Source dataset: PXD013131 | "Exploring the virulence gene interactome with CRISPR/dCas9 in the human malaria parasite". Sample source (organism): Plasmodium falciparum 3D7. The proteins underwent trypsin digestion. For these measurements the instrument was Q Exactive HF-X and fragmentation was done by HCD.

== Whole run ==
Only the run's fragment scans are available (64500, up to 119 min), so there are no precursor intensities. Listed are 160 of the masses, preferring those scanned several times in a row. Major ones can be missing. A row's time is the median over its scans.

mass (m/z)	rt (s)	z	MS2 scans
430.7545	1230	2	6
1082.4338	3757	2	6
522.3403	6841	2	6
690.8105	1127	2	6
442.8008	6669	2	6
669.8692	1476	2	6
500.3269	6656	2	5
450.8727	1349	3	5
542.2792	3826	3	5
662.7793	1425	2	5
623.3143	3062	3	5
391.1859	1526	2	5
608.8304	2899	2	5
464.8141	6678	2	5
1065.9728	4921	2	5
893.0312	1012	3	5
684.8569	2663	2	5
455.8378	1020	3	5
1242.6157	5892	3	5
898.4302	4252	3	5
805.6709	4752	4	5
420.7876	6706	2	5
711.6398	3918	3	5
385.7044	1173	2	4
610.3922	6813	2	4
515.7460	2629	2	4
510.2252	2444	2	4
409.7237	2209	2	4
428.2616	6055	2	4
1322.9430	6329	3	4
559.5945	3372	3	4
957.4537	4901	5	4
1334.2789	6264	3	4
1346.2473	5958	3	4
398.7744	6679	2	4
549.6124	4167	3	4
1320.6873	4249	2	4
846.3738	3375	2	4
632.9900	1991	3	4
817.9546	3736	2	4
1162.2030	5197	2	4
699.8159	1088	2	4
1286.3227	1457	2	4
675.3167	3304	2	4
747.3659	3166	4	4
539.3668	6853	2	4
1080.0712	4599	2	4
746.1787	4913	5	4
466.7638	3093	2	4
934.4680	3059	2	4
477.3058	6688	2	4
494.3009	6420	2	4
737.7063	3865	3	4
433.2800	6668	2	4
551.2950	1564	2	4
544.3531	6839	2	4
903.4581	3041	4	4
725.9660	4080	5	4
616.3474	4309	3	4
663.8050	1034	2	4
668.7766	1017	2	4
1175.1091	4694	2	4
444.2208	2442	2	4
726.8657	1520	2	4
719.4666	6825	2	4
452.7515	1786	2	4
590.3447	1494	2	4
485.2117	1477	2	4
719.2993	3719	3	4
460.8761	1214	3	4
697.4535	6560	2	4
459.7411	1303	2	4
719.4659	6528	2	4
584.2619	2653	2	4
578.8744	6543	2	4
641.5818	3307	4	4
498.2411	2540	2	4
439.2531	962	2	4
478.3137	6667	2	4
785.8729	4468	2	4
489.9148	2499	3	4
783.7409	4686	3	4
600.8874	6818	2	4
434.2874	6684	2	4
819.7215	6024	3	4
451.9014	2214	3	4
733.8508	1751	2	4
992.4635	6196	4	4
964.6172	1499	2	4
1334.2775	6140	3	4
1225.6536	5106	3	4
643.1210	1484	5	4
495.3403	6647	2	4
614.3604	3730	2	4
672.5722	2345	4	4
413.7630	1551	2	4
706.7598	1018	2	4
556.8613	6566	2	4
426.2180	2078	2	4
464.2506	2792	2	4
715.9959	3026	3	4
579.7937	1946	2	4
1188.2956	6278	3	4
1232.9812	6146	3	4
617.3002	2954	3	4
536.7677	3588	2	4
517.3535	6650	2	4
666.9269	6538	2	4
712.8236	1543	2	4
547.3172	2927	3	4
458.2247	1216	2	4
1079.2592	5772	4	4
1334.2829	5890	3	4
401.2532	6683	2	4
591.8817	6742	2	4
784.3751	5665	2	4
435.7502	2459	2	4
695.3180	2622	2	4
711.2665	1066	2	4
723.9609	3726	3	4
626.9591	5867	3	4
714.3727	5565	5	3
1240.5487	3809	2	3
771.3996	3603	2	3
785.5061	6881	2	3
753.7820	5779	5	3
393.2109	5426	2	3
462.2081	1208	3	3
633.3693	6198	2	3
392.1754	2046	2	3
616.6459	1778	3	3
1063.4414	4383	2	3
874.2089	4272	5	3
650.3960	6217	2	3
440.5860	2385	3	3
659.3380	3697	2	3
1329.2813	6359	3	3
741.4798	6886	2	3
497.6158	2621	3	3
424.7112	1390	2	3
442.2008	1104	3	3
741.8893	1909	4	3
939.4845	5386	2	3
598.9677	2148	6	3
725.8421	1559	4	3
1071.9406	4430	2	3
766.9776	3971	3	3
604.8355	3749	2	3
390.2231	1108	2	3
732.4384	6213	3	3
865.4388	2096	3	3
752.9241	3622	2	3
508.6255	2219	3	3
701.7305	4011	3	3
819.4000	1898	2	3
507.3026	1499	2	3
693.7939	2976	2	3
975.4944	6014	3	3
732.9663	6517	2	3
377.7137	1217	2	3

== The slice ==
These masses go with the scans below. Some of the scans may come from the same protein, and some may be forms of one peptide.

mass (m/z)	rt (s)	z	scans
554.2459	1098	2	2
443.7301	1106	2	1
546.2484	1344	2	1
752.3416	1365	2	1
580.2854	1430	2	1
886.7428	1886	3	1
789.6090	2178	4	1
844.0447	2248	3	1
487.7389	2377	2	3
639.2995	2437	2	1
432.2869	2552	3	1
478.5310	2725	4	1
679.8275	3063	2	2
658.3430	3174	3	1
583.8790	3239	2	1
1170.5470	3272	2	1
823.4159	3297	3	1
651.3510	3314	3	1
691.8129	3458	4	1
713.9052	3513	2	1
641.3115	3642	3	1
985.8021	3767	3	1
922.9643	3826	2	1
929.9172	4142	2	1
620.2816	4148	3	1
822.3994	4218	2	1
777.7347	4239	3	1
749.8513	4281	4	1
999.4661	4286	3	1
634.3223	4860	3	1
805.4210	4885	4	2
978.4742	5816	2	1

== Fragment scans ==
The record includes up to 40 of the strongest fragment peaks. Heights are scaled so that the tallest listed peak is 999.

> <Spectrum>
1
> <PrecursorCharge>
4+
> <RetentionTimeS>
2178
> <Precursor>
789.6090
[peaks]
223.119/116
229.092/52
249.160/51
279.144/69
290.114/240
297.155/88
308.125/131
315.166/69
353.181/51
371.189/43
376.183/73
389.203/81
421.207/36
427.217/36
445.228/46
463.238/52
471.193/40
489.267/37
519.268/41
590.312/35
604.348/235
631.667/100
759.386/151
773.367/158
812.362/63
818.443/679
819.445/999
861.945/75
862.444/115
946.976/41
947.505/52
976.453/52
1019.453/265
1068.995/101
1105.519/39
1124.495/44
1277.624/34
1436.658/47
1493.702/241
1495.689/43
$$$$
Proposed peptide: GSYLNNNQQVGGSNVHMNHQQNNMLNDK
Confidence in the match: 90%
Labelled peaks:
b9: 1019.45
b3-H2O: 290.11
b3: 308.13
y19(2+): 1069.00
y3: 376.18
y13(2+): 812.36
y8: 976.45
y20-NH3(2+): 1124.50
int NNNQ: 471.19
y4: 489.27
b4: 421.21

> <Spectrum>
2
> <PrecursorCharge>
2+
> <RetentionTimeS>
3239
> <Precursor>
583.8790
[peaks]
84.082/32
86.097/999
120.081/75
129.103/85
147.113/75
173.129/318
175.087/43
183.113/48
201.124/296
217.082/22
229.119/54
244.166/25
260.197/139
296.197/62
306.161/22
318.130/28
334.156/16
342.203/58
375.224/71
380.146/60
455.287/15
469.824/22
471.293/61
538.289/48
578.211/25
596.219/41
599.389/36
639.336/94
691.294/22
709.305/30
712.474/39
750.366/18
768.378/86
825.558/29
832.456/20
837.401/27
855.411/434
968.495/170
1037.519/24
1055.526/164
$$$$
Proposed peptide: IDILIKPNLK
Confidence in the match: 99%
Labelled peaks:
imm. L/I: 86.10
a2: 201.12
y2: 260.20
y1-H2O: 129.10
y1: 147.11
y4: 471.29
b3: 342.20
b2: 229.12
y6: 712.47
y5: 599.39
imm. K-NH3: 84.08
y7: 825.56
y8(2+): 469.82
b4: 455.29
Likely interfering peptide: LSISETYDLK (2+, m/z 584.81): y3 375.22, y4 538.29, y5 639.34, y6 768.38, y7 855.41, y8 968.50, y9 1055.53

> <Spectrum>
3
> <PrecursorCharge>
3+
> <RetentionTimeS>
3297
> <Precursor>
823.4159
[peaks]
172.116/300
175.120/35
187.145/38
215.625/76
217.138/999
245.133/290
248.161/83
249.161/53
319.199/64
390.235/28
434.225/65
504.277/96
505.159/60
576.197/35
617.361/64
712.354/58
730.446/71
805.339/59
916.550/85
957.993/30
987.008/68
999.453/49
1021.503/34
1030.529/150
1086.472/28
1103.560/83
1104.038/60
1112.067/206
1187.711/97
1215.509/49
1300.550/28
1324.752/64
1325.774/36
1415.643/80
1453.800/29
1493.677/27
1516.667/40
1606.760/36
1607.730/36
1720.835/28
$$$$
Proposed peptide: MIYSGNNSFEHGTISVIINKDK picked at isotope +1
Confidence in the match: 99%
Labelled peaks:
a2: 217.14
b2: 245.13
y20(2+): 1112.07
y19(2+): 1030.53
y11: 1187.71
y4: 504.28
y8: 916.55
b20(2+): 1103.56
y6: 730.45
y18(2+): 987.01
y5: 617.36
y12: 1324.75
y19-H2O(2+): 1021.50
y13: 1453.80
y3: 390.24

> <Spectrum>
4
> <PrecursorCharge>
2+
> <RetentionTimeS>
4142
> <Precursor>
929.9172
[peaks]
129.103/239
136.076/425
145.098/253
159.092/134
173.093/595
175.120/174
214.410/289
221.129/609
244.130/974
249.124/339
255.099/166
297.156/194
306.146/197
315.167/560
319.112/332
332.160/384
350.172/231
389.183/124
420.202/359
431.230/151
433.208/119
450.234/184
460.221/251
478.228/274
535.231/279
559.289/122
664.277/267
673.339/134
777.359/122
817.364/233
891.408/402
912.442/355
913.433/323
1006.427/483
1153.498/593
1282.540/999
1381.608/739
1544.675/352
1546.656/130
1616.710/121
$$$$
Proposed peptide: TAAAYVEFDNIEDMNR
Confidence in the match: 99%
Labelled peaks:
y10: 1282.54
b3: 244.13
y11: 1381.61
b2: 173.09
y9: 1153.50
b4: 315.17
y8: 1006.43
imm. Y: 136.08
y7: 891.41
y3: 420.20
y12: 1544.68
y4: 535.23
b5: 478.23
y5: 664.28
a2: 145.10
b5-H2O: 460.22
int AAY: 306.15
b4-H2O: 297.16
a5: 450.23
y1: 175.12
b6-H2O: 559.29
y6: 777.36

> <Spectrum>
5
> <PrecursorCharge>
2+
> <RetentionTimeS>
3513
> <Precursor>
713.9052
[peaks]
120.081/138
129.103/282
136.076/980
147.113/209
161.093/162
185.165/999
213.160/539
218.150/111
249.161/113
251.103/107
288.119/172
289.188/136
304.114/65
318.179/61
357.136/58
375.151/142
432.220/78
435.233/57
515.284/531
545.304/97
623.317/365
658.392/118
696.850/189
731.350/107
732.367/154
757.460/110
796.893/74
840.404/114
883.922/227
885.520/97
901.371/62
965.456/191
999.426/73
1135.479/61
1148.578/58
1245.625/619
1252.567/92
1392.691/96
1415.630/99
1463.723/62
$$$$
Proposed peptide: VNTNLQVILNGGGK
Confidence in the match: 90%
Labelled peaks:
y1-H2O: 129.10
y1: 147.11
y7: 658.39
y8: 757.46
y9: 885.52
y6: 545.30
y5: 432.22
y4: 318.18

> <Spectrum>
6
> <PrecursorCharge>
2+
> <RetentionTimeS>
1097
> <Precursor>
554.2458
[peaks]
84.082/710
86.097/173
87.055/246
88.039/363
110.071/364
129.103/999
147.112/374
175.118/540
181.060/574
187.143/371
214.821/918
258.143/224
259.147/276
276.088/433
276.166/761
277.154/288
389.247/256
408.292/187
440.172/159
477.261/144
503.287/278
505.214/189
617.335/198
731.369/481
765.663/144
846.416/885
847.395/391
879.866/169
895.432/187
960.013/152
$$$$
Proposed peptide: NM[Oxidation]DNNNITR
Confidence in the match: 99%
Labelled peaks:
y7: 846.42
y2: 276.17
y1: 175.12
y6: 731.37
imm. D: 88.04
y4: 503.29
y3: 389.25
a1: 87.06
y5: 617.34
imm. L/I: 86.10

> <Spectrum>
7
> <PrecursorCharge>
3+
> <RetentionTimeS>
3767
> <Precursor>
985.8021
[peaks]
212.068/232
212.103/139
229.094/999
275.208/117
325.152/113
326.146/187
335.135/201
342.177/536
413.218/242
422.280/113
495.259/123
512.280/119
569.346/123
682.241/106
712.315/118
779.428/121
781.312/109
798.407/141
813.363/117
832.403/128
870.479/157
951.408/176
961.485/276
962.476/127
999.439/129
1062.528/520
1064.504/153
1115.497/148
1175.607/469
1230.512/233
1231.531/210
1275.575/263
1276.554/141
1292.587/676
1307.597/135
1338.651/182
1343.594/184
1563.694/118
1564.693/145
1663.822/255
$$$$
Proposed peptide: NNIAVVEHDNGEPNNYLTYNDFFKK
Confidence in the match: 99%
Labelled peaks:
b2: 229.09
b12: 1292.59
b3: 342.18
y8: 1062.53
y9: 1175.61
y7: 961.49
b12-NH3: 1275.58
y13: 1663.82
b4: 413.22
b2-NH3: 212.07
int PNN: 326.15
y10: 1338.65
y6: 798.41
int PN: 212.10
y22(2+): 1307.60
y13(2+): 832.40
y4: 569.35
b5-NH3: 495.26
b5: 512.28
y2: 275.21
y3: 422.28
b3-NH3: 325.15

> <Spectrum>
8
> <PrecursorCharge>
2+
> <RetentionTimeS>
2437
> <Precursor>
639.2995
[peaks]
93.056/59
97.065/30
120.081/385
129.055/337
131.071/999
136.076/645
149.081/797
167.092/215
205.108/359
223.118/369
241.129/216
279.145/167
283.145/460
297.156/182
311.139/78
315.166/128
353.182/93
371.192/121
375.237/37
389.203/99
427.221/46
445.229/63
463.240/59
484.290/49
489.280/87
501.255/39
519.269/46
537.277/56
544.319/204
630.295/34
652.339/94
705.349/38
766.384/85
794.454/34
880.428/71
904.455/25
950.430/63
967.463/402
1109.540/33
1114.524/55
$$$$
Proposed peptide: YFSNNYNSLR
Confidence in the match: 99%
Labelled peaks:
imm. Y: 136.08
a2: 283.15
y8: 967.46
imm. F: 120.08
int NSL-H2O: 297.16
int NSL: 315.17
y5: 652.34
y4: 489.28
y6: 766.38
b2: 311.14
y7: 880.43
y8-NH3: 950.43
y9: 1114.52
y3: 375.24
precursor-H2O(2+): 630.30

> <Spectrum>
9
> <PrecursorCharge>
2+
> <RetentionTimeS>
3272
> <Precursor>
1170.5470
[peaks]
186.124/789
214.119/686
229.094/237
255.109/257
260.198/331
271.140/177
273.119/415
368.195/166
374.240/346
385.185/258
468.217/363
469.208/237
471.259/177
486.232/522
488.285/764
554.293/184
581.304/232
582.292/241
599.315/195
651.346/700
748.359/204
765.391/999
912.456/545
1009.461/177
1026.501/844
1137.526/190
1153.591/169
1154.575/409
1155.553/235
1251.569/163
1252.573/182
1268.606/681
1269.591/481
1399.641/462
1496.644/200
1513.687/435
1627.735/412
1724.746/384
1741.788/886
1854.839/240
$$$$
Proposed peptide: NVGNTINNNMNQNFNYNNIK
Confidence in the match: 99%
Labelled peaks:
y6: 765.39
y14: 1741.79
y8: 1026.50
a2: 186.12
y4: 488.29
y5: 651.35
b2: 214.12
y10: 1268.61
y7: 912.46
b5: 486.23
y11: 1399.64
y12: 1513.69
int GNT: 273.12
y13: 1627.74
y9: 1154.58
y14-NH3: 1724.75
b5-H2O: 468.22
y3: 374.24
y2: 260.20
b4: 385.19
int GNT-H2O: 255.11
b6-NH3: 582.29
y15: 1854.84
b5-NH3: 469.21
int NN: 229.09
b6-H2O: 581.30
y6-NH3: 748.36
y12-NH3: 1496.64
b6: 599.32
y9-NH3: 1137.53
y10-NH3 M+1: 1252.57
b3: 271.14
y4-NH3: 471.26
y10-NH3: 1251.57

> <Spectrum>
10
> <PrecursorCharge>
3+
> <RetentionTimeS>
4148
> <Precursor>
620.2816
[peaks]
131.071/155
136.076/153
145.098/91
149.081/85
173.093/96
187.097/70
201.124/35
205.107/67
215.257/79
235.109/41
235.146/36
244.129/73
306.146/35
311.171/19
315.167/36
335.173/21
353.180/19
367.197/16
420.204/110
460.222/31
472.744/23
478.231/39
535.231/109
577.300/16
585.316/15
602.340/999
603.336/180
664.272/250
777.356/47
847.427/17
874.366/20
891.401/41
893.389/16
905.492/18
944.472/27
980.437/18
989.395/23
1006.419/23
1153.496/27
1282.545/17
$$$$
Same neutral mass as scan 4, at another charge and at about the same time. Recurring here: that scan's y3, y4, y5, y6, y7, y8, y9 and y10.
Proposed peptide: TAAAYVEFDNIEDMNR
Confidence in the match: 99%
Labelled peaks:
y5: 664.27
imm. Y: 136.08
y3: 420.20
y4: 535.23
b2: 173.09
a2: 145.10
b3: 244.13
y6: 777.36
y7: 891.40
b5: 478.23
b4: 315.17
int AAY: 306.15
b5-H2O: 460.22
y9: 1153.50
y8-NH3: 989.40
y8: 1006.42
y7-NH3: 874.37
y10: 1282.55
b6: 577.30

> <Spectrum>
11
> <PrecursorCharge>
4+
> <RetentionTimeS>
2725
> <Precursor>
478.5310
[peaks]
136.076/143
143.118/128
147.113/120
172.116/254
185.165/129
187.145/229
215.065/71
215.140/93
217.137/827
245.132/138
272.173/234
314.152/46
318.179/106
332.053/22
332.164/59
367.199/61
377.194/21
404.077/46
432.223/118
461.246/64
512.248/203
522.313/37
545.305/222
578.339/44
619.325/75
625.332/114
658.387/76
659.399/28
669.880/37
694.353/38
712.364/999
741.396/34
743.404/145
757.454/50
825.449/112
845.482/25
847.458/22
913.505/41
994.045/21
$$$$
Against scan 5, the neutral mass is about 484.30 Da heavier. Recurring here: that scan's y1, y4, y5, y6, y7 and y8.
Proposed peptide: IKDKVNTNLQVILNGGGK
Confidence in the match: 90%
Labelled peaks:
y6: 545.31
y1: 147.11
y5: 432.22
y4: 318.18
y7: 658.39
y8: 757.45
b8: 913.51
b16-H2O(2+): 845.48

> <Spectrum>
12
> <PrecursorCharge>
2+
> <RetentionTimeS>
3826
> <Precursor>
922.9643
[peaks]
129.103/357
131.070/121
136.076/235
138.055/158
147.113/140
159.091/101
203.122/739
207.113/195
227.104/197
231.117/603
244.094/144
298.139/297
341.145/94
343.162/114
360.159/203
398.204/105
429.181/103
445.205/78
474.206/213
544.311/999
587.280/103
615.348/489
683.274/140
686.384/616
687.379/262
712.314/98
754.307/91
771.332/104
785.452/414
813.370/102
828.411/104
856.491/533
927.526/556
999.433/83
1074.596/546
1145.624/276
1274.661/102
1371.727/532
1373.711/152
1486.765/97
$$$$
Proposed peptide: MVENPEAFAAVAAPASAAK
Confidence in the match: 99%
Labelled peaks:
y6: 544.31
a2: 203.12
y8: 686.38
b2: 231.12
y11: 927.53
y12: 1074.60
y10: 856.49
y15: 1371.73
y7: 615.35
y9: 785.45
y1-H2O: 129.10
int PEA: 298.14
y13: 1145.62
b4: 474.21
b3: 360.16
int PE: 227.10
int EN: 244.09
y1: 147.11
b6-NH3: 683.27
int VEN: 343.16
int PASAA: 398.20
b7: 771.33
int PEAFAA: 587.28
int ENP: 341.15
b7-NH3: 754.31

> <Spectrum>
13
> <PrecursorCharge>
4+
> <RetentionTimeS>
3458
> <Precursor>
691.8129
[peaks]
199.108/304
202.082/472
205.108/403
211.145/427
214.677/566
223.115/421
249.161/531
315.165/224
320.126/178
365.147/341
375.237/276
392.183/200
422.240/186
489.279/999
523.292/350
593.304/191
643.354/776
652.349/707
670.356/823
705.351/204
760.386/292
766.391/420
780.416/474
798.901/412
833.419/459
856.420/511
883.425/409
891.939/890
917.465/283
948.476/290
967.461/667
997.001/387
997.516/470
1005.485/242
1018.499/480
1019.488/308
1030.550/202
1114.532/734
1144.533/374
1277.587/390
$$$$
Compared with scan 8, the neutral mass is about 1486.64 Da heavier. Recurring here: scan 8's y3, y4, y5, y6, y8 and y9.
Proposed peptide: NSYIDYDKMDNKYFSNNYNSLR
Confidence in the match: 90%
Labelled peaks:
y4: 489.28
y9: 1114.53
y5: 652.35
y8: 967.46
b2: 202.08
y6: 766.39
y10: 1277.59
b3: 365.15
y3: 375.24
int NSL: 315.17
int YID: 392.18

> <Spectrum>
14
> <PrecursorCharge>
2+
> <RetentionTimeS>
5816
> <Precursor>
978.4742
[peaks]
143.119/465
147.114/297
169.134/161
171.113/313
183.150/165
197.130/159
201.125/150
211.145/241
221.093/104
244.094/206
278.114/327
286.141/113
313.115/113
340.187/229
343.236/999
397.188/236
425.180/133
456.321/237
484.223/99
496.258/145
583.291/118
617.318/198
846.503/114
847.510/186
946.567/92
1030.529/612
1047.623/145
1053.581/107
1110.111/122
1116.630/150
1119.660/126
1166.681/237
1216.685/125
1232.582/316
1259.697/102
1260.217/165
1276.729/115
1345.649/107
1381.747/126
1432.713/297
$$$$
Proposed peptide: GYGFVSLSDPQDMLDALK
Confidence in the match: 90%
Labelled peaks:
y9: 1030.53
b3: 278.11
y11: 1232.58
y1: 147.11
y13: 1432.71
a4: 397.19
b4: 425.18
y12: 1345.65
b2: 221.09

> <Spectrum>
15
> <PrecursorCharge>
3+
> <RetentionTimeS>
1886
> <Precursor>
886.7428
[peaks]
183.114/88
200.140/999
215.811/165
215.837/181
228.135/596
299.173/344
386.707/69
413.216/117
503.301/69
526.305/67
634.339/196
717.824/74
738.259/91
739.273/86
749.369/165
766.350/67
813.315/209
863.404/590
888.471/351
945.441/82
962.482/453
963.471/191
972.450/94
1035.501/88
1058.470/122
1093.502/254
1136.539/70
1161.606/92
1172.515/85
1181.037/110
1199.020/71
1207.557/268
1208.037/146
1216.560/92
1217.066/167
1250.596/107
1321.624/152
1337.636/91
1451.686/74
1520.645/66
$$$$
Proposed peptide: NLANLNHSGNTNSNNMVNDMNNKK
Confidence in the match: 99%
Labelled peaks:
a2: 200.14
b2: 228.14
y7: 863.40
y8: 962.48
b3: 299.17
y10: 1207.56
y9: 1093.50
y5: 634.34
y6: 749.37
y11: 1321.62
y19-NH3(2+): 1058.47
b4: 413.22
b12: 1250.60
b13: 1337.64
b10: 1035.50
y8-NH3: 945.44
b14: 1451.69
b14-NH3(2+): 717.82
b11: 1136.54
y4: 503.30
b5: 526.31

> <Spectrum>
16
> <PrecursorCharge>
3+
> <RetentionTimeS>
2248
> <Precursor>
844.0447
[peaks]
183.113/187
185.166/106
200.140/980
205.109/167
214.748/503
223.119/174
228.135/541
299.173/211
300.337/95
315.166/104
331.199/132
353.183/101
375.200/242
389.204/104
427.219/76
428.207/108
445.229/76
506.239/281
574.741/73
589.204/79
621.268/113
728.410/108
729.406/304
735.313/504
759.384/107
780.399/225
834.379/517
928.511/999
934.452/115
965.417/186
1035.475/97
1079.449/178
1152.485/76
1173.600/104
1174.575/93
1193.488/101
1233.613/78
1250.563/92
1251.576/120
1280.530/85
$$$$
Against scan 15, this peptide measures about 128.09 Da lighter. Shared peaks include scan 15's b2 and b3. Moved by the same mass: that scan's y4 to 375.20 (y3 here), y5 to 506.24 (y4 here), y6 to 621.27 (y5 here), y7 to 735.31 (y6 here), y8 to 834.38 (y7 here).
Proposed peptide: NLANLNHSGNTNSNNMVNDMNNK
Confidence in the match: 99%
Labelled peaks:
a2: 200.14
b2: 228.14
y7: 834.38
y6: 735.31
y4: 506.24
y3: 375.20
b3: 299.17
y8: 965.42
y9: 1079.45
y5: 621.27
b7-H2O: 759.38
b7(2+): 389.20
y10: 1193.49
y11: 1280.53

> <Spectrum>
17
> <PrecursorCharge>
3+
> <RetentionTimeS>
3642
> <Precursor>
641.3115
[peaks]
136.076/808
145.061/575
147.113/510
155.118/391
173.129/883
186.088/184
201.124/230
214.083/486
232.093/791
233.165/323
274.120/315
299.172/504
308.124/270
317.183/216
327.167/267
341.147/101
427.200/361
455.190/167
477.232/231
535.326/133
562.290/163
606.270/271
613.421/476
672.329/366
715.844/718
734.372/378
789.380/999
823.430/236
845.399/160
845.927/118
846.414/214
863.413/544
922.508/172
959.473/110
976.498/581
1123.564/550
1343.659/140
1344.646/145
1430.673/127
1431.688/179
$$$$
Proposed peptide: SGSIFSGYFLEKENTDK
Confidence in the match: 99%
Labelled peaks:
y13(2+): 789.38
int SI-CO: 173.13
imm. Y: 136.08
b3: 232.09
y12(2+): 715.84
y8: 976.50
b2: 145.06
y9: 1123.56
y7: 863.41
y1: 147.11
b3-H2O: 214.08
y6: 734.37
y11(2+): 672.33
y5: 606.27
int SGY: 308.12
b4-H2O: 327.17
y4: 477.23
int SI: 201.12
y12 M+1: 1431.69
y9(2+): 562.29
y7-H2O: 845.40
y11: 1343.66
y12: 1430.67
y14(2+): 845.93
y8-NH3: 959.47

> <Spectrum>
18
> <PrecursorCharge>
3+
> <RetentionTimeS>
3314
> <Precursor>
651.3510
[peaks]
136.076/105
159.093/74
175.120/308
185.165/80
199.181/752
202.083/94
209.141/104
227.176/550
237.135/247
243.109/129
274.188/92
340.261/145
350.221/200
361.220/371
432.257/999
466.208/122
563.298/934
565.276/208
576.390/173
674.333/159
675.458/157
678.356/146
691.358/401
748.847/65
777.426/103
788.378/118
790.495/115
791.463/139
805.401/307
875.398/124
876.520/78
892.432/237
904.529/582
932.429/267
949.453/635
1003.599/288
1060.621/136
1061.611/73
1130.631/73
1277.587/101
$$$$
Proposed peptide: ILIVHVDNVGSNQMASVR
Confidence in the match: 99%
Labelled peaks:
y4: 432.26
y5: 563.30
a2: 199.18
y9: 949.45
b8: 904.53
b2: 227.18
y6: 691.36
y3: 361.22
y1: 175.12
y7: 805.40
b9: 1003.60
y9-NH3: 932.43
int VH: 237.14
y8: 892.43
int IVH: 350.22
b5: 576.39
y6-NH3: 674.33
b6: 675.46
b3: 340.26
b10: 1060.62
int NQ: 243.11
y8-NH3: 875.40
int HVDN: 466.21
y7-NH3: 788.38
int VH-CO: 209.14
y12: 1277.59
int SN: 202.08
y2: 274.19
b11-NH3: 1130.63
y14-NH3(2+): 748.85

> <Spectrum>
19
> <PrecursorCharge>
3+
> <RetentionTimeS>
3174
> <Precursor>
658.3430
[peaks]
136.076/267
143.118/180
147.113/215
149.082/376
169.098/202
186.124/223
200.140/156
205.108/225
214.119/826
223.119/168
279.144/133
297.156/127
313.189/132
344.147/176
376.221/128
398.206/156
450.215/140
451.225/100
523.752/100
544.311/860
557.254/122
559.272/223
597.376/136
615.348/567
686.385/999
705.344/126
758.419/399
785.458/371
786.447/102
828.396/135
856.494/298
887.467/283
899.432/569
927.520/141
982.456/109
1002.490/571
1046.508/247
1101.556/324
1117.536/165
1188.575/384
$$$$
Compared with scan 12, the neutral mass is about 128.09 Da heavier. Recurring here: scan 12's y1, y6, y7, y8, y9, y10 and y11. Shifted by that mass: that scan's b7 to 899.43 (b8 here).
Proposed peptide: KMVENPEAFAAVAAPASAAK
Confidence in the match: 99%
Labelled peaks:
y8: 686.39
y6: 544.31
b8: 899.43
y7: 615.35
b11: 1188.58
y9: 785.46
y10: 856.49
b9: 1046.51
b10(2+): 559.27
y1: 147.11
int AP: 169.10
b10: 1117.54
y2-H2O: 200.14
int PASAA: 398.21
y11: 927.52
b8(2+): 450.22
b7: 828.40
int AAVA: 313.19
y4: 376.22
b9(2+): 523.75

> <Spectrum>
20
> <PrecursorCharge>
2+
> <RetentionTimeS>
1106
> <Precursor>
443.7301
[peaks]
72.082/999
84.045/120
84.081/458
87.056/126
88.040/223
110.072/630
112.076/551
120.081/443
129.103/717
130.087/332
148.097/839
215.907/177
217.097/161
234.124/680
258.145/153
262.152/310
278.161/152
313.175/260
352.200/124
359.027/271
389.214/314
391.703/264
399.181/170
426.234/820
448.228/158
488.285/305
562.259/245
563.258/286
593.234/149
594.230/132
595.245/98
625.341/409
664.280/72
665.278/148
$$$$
Proposed peptide: NFHVNQK
Confidence in the match: 40%
Labelled peaks:
imm. V: 72.08
y1-H2O: 129.10
a2: 234.12
imm. H: 110.07
imm. K-NH3: 84.08
imm. F: 120.08
y5: 625.34
y1-NH3: 130.09
y3: 389.21
y4: 488.29
y5(2+): 313.18
b3: 399.18
y2-NH3: 258.15
a1: 87.06
imm. Q-NH3: 84.05

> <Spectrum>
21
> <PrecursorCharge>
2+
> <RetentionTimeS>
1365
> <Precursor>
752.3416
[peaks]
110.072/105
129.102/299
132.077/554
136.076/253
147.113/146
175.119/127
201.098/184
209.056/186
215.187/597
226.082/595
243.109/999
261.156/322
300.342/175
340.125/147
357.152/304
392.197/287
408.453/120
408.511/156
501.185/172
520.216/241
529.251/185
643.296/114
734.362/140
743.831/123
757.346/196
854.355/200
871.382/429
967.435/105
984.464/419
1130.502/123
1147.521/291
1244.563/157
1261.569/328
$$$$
Proposed peptide: NQNYLNNNHMNK
Confidence in the match: 99%
Labelled peaks:
b2: 243.11
b2-NH3: 226.08
y7: 871.38
y8: 984.46
y10: 1261.57
y2: 261.16
b3: 357.15
y1-H2O: 129.10
y9: 1147.52
y3: 392.20
imm. Y: 136.08
b4: 520.22
y7-NH3: 854.36
y6: 757.35
y4: 529.25
y10-NH3: 1244.56
b3-NH3: 340.13
y1: 147.11
precursor-NH3(2+): 743.83
y9-NH3: 1130.50
y5: 643.30
y8-NH3: 967.44
imm. H: 110.07

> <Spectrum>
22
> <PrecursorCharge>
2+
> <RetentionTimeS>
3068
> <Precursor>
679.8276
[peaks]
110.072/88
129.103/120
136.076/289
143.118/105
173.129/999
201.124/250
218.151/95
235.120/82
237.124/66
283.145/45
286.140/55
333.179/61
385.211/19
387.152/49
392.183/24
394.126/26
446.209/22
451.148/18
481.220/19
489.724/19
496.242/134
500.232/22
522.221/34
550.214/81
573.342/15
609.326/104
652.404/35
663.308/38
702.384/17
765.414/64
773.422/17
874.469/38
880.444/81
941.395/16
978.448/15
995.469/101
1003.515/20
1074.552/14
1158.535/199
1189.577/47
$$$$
Proposed peptide: TVYDDGVIYDAK
Confidence in the match: 99%
Labelled peaks:
a2: 173.13
imm. Y: 136.08
b2: 201.12
y10: 1158.54
y4: 496.24
y1-H2O: 129.10
y5: 609.33
y9: 995.47
y2: 218.15
y8: 880.44
y7: 765.41
y3: 333.18
int DDGV: 387.15
int YDD: 394.13
int IYD: 392.18
int DGVI: 385.21
y9-NH3(2+): 489.72
int YDDG: 451.15
y9-NH3: 978.45

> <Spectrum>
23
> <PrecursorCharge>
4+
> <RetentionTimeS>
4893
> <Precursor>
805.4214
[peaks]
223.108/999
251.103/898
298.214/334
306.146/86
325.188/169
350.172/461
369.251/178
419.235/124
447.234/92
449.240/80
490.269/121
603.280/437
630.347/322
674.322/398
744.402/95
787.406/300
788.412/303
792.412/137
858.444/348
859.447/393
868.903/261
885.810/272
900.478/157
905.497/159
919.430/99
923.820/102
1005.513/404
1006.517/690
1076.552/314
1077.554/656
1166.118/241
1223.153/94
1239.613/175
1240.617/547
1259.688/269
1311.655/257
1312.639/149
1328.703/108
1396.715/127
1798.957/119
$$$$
Proposed peptide: SYVVNPNIFGEAKPVDIDPEKILNESTTK picked at isotope +1
Confidence in the match: 85%
Labelled peaks:
a2: 223.11
b2: 251.10
b3: 350.17
y11(2+): 630.35
y24(3+): 885.81
y11: 1259.69
y21(2+): 1166.12
int PNI: 325.19
y8: 905.50
y7: 792.41
y16: 1798.96
y25(3+): 923.82
y13(2+): 744.40
b4: 449.24

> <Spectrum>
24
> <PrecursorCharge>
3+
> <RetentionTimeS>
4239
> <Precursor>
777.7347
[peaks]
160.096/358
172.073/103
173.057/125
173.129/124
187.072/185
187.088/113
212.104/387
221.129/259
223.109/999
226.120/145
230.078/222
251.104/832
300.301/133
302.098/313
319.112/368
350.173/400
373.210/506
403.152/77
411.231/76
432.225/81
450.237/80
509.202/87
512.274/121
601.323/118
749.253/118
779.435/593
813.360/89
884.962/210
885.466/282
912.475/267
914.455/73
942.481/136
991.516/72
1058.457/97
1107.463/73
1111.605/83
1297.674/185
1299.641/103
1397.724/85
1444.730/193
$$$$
Proposed peptide: SYVVNPNIFGEAKPVDIDPEK
Confidence in the match: 90%
Labelled peaks:
a2: 223.11
b2: 251.10
y3: 373.21
b3: 350.17
int NP: 212.10
y16(2+) M+1: 885.47
y8: 912.48
y16(2+): 884.96
y13: 1444.73
int GE: 187.07
y12: 1297.67
y9-NH3(2+): 512.27
y5: 601.32
y10: 1111.61
int NIFG: 432.23
y18(2+): 991.52

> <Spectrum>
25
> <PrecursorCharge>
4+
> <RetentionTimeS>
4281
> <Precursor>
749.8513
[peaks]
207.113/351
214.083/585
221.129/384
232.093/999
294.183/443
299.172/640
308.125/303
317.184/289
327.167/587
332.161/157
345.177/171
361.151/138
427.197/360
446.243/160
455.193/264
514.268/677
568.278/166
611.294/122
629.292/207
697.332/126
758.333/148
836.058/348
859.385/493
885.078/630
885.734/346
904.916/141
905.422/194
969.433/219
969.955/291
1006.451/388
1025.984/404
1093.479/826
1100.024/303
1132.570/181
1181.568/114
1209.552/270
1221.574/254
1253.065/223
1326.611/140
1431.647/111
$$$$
Against scan 17, the neutral mass is about 1074.46 Da heavier. Recurring here: that scan's b3. Moved by the same mass, divided by the ion's charge: scan 17's y1 to 1221.57 (y10 here), y11(2+) to 1209.55 (y20(2+) here), y12(2+) to 1253.07 (y21(2+) here), y13(2+) to 1326.61 (y22(2+) here).
Proposed peptide: SGSIFSGYFLEKENTDKSFTEDGYFK
Confidence in the match: 99%
Labelled peaks:
b3: 232.09
y9: 1093.48
y4: 514.27
b4-H2O: 327.17
b3-H2O: 214.08
y7: 859.39
y2: 294.18
y17(2+): 1025.98
y8: 1006.45
int SGY: 308.13
a4: 317.18
y20(2+): 1209.55
int FSGY: 455.19
y10: 1221.57
y21(2+): 1253.07
y16(2+): 969.43
y5: 629.29
y15(2+) M+1: 905.42
b4: 345.18
y6: 758.33
y15(2+): 904.92
y22(2+): 1326.61
y10(2+): 611.29

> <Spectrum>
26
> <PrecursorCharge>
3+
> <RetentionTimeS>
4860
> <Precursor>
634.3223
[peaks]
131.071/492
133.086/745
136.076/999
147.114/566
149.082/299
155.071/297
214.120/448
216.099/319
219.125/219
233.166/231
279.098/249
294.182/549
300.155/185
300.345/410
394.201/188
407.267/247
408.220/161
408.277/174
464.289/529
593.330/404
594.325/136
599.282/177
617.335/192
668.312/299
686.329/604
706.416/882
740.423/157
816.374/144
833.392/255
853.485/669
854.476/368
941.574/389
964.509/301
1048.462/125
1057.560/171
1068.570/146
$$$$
Proposed peptide: KANNNGSFSQFLEGLFK
Confidence in the match: 99%
Labelled peaks:
y6: 706.42
y7: 853.49
b7: 686.33
y1: 147.11
y2: 294.18
y4: 464.29
y5: 593.33
int SQ: 216.10
y8-NH3: 964.51
b3-NH3(2+): 149.08
b7-H2O: 668.31
b8: 833.39
y3: 407.27
int LEG: 300.16
y9: 1068.57
b8-NH3: 816.37

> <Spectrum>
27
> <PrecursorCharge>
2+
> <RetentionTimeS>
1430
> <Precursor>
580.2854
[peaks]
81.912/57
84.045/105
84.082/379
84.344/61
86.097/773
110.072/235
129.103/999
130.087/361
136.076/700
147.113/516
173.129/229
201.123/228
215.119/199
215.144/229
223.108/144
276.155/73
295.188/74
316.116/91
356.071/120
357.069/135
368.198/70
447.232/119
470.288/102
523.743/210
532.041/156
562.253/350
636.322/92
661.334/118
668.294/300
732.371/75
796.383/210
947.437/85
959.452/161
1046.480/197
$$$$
Proposed peptide: LSYKDNYEK
Confidence in the match: 98%
Labelled peaks:
y1-H2O: 129.10
imm. L/I: 86.10
imm. Y: 136.08
y1: 147.11
imm. K-NH3: 84.08
y1-NH3: 130.09
y5: 668.29
a2: 173.13
b2: 201.12
y8(2+): 523.74
y6: 796.38
y8: 1046.48
y7: 959.45
imm. E-H2O: 84.05
y2: 276.16

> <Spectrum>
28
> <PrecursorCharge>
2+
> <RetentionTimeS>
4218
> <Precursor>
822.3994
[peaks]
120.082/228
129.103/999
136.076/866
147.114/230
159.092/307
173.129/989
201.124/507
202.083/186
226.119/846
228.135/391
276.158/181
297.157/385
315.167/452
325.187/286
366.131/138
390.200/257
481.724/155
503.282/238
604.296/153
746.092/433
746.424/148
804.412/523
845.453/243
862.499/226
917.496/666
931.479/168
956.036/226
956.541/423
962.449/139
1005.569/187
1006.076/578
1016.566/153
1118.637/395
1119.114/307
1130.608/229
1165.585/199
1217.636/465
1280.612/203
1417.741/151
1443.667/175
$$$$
Proposed peptide: SIYDSFNSNILNEK
Confidence in the match: 99%
Labelled peaks:
y1-H2O: 129.10
a2: 173.13
imm. Y: 136.08
b2: 201.12
y3: 390.20
y4: 503.28
y1: 147.11
imm. F: 120.08
y11: 1280.61
y10: 1165.59
y2: 276.16
y12: 1443.67
y8: 931.48
int YDS: 366.13
Likely interfering peptide: INSLSNVLSLNDVEK (2+, m/z 822.94): b2 228.14, b3 315.17, y5 604.30, y7 804.41, y8 917.50, y9 1016.57, y10 1130.61, y11 1217.64

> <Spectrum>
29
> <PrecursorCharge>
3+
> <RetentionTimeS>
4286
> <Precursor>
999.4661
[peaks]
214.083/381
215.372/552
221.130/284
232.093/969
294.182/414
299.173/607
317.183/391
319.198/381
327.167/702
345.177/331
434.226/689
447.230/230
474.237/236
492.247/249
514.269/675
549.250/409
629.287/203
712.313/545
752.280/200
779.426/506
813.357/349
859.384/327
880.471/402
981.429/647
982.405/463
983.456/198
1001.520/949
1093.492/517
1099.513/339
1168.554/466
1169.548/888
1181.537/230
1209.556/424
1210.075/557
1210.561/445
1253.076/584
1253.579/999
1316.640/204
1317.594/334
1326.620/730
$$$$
The same neutral mass as scan 25, in a different charge state and at about the same time. Shared peaks include that scan's y2, y4, y5, y7, y9, y20(2+), y21(2+) and y22(2+).
Proposed peptide: SGSIFSGYFLEKENTDKSFTEDGYFK
Confidence in the match: 90%
Labelled peaks:
y21(2+) M+1: 1253.58
b3: 232.09
y22(2+): 1326.62
b4-H2O: 327.17
y4: 514.27
y21(2+): 1253.08
y9: 1093.49
y20(2+): 1209.56
y2: 294.18
a4: 317.18
b3-H2O: 214.08
y18(2+): 1099.51
y22-H2O(2+): 1317.59
b4: 345.18
y7: 859.38
b5: 492.25
b5-H2O: 474.24
b12: 1316.64
y5: 629.29

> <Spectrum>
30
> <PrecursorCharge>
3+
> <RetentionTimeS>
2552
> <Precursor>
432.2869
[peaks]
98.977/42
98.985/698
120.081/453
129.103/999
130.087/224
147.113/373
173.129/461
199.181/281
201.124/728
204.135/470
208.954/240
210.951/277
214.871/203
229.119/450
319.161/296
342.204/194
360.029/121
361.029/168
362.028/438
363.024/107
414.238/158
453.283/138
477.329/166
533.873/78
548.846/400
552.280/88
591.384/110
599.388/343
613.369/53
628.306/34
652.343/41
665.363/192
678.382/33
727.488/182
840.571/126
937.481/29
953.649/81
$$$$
Relative to scan 2, this peptide measures about 128.10 Da heavier. Recurring here: scan 2's b2, b3 and y1. Shifted by that mass, divided by the ion's charge: scan 2's y4 to 599.39 (y5 here), y5 to 727.49 (y6 here), y6 to 840.57 (y7 here), y7 to 953.65 (y8 here), y8(2+) to 533.87 (y9(2+) here).
Proposed peptide: IDILIKPNLKK
Confidence in the match: 99%
Labelled peaks:
y1-H2O: 129.10
a2: 201.12
b2: 229.12
y1: 147.11
y5: 599.39
y1-NH3: 130.09
b3: 342.20
y6: 727.49
y8(2+): 477.33
int IKPN: 453.28
y7: 840.57
y10(2+): 591.38
y8: 953.65
y9(2+): 533.87

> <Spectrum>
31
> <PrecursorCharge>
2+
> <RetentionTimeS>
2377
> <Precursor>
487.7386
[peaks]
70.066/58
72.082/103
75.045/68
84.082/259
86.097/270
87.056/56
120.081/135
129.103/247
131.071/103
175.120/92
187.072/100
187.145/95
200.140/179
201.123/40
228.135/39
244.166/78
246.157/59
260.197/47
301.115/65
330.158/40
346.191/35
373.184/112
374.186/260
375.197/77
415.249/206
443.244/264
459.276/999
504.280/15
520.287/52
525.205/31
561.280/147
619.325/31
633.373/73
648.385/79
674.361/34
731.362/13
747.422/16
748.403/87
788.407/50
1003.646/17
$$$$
Proposed peptide: GENIWEAR
Confidence in the match: 99%
Labelled peaks:
imm. L/I: 86.10
y4: 561.28
b2: 187.07
y1: 175.12
y3: 375.20
b3: 301.12
y2: 246.16
imm. N: 87.06
y6: 788.41
y5: 674.36

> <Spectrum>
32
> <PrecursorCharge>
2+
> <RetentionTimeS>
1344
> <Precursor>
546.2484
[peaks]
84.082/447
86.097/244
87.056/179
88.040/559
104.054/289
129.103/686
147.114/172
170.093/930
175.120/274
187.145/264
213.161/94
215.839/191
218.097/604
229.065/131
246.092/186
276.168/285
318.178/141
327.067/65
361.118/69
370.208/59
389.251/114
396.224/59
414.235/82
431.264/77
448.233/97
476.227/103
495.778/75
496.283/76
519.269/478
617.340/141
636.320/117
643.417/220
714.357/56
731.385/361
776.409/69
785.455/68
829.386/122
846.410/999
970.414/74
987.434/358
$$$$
Against scan 6, this peptide measures about 15.99 Da lighter. Shared peaks include scan 6's y1, y2, y3, y5, y6 and y7.
Proposed peptide: NMDNNNITR
Confidence in the match: 99%
Labelled peaks:
y7: 846.41
a2: 218.10
imm. D: 88.04
y6: 731.39
imm. M: 104.05
y2: 276.17
y1: 175.12
imm. L/I: 86.10
b2: 246.09
a1: 87.06
y5: 617.34
b2-NH3: 229.07
y7-NH3: 829.39
y3: 389.25
b3: 361.12
y6-NH3: 714.36

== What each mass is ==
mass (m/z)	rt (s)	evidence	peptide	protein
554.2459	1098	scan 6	NM[Oxidation]DNNNITR	RNA-binding protein, putative (Q8IIQ7)
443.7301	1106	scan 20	NFHVNQK (only a guess)	RNA-binding protein, putative (Q8IIQ7), if the peptide is right
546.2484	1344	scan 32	NMDNNNITR	RNA-binding protein, putative (Q8IIQ7)
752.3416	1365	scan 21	NQNYLNNNHMNK	RNA-binding protein, putative (Q8IIQ7)
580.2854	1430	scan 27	LSYKDNYEK	RNA-binding protein, putative (Q8IIQ7)
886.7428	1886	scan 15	NLANLNHSGNTNSNNMVNDMNNKK	RNA-binding protein, putative (Q8IIQ7)
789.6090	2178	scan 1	GSYLNNNQQVGGSNVHMNHQQNNMLNDK	RNA-binding protein, putative (Q8IIQ7)
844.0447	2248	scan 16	NLANLNHSGNTNSNNMVNDMNNK	RNA-binding protein, putative (Q8IIQ7)
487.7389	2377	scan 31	GENIWEAR	RNA-binding protein, putative (Q8IIQ7)
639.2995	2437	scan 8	YFSNNYNSLR	RNA-binding protein, putative (Q8IIQ7)
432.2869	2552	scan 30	IDILIKPNLKK	RNA-binding protein, putative (Q8IIQ7)
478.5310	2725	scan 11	IKDKVNTNLQVILNGGGK	Acyl-CoA synthetase (Q8I6Z1)
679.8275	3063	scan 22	TVYDDGVIYDAK	60S acidic ribosomal protein P0 (Q8II61)
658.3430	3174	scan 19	KMVENPEAFAAVAAPASAAK	60S acidic ribosomal protein P0 (Q8II61)
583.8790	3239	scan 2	IDILIKPNLK	RNA-binding protein, putative (Q8IIQ7)
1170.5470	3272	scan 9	NVGNTINNNMNQNFNYNNIK	RNA-binding protein, putative (Q8IIQ7)
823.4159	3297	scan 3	MIYSGNNSFEHGTISVIINKDK picked at isotope +1	RNA-binding protein, putative (Q8IIQ7)
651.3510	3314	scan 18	ILIVHVDNVGSNQMASVR	60S acidic ribosomal protein P0 (Q8II61)
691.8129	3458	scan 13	NSYIDYDKMDNKYFSNNYNSLR	RNA-binding protein, putative (Q8IIQ7)
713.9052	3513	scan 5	VNTNLQVILNGGGK	Acyl-CoA synthetase (Q8I6Z1)
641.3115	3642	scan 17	SGSIFSGYFLEKENTDK	Acyl-CoA synthetase (Q8I6Z1)
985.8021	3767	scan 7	NNIAVVEHDNGEPNNYLTYNDFFKK	Acyl-CoA synthetase (Q8I6Z1)
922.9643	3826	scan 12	MVENPEAFAAVAAPASAAK	60S acidic ribosomal protein P0 (Q8II61)
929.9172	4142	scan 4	TAAAYVEFDNIEDMNR	RNA-binding protein, putative (Q8IIQ7)
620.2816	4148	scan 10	TAAAYVEFDNIEDMNR	RNA-binding protein, putative (Q8IIQ7)
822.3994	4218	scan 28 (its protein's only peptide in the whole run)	SIYDSFNSNILNEK	Leucine-rich repeat protein (C6KSW6) (rests on one peptide)
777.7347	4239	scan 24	SYVVNPNIFGEAKPVDIDPEK	RNA-binding protein, putative (Q8IIQ7)
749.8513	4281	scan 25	SGSIFSGYFLEKENTDKSFTEDGYFK	Acyl-CoA synthetase (Q8I6Z1)
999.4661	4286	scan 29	SGSIFSGYFLEKENTDKSFTEDGYFK	Acyl-CoA synthetase (Q8I6Z1)
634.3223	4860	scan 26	KANNNGSFSQFLEGLFK	Acyl-CoA synthetase (Q8I6Z1)
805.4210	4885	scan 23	SYVVNPNIFGEAKPVDIDPEKILNESTTK picked at isotope +1	RNA-binding protein, putative (Q8IIQ7)
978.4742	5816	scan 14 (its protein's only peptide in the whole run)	GYGFVSLSDPQDMLDALK	RNA-binding protein, putative (Q8IDA4) (rests on one peptide)

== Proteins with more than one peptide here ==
- Scans 1, 2, 3, 4, 6, 8, 9, 10, 13, 15, 16, 21, 23, 24, 27, 30, 31 and 32: 16 peptides of RNA-binding protein, putative (PF3D7_1110400, Q8IIQ7). These scans cover residues 187-202, 210-231, 331-378, 388-399, 442-470, 628-651, 663-671, 1051-1069, 1349-1357 and 1368-1389 of its 1483 residues. Scan 20 may belong here too.
- Scans 5, 7, 11, 17, 25, 26 and 29: 6 peptides of Acyl-CoA synthetase (PF3D7_0731600, Q8I6Z1). These scans cover residues 77-101, 418-434, 439-456 and 532-557 of its 811 residues.
- Scans 12, 18, 19 and 22: 4 peptides of 60S acidic ribosomal protein P0 (PF3D7_1130200, Q8II61). These scans cover residues 27-44, 191-202 and 267-286 of its 316 residues.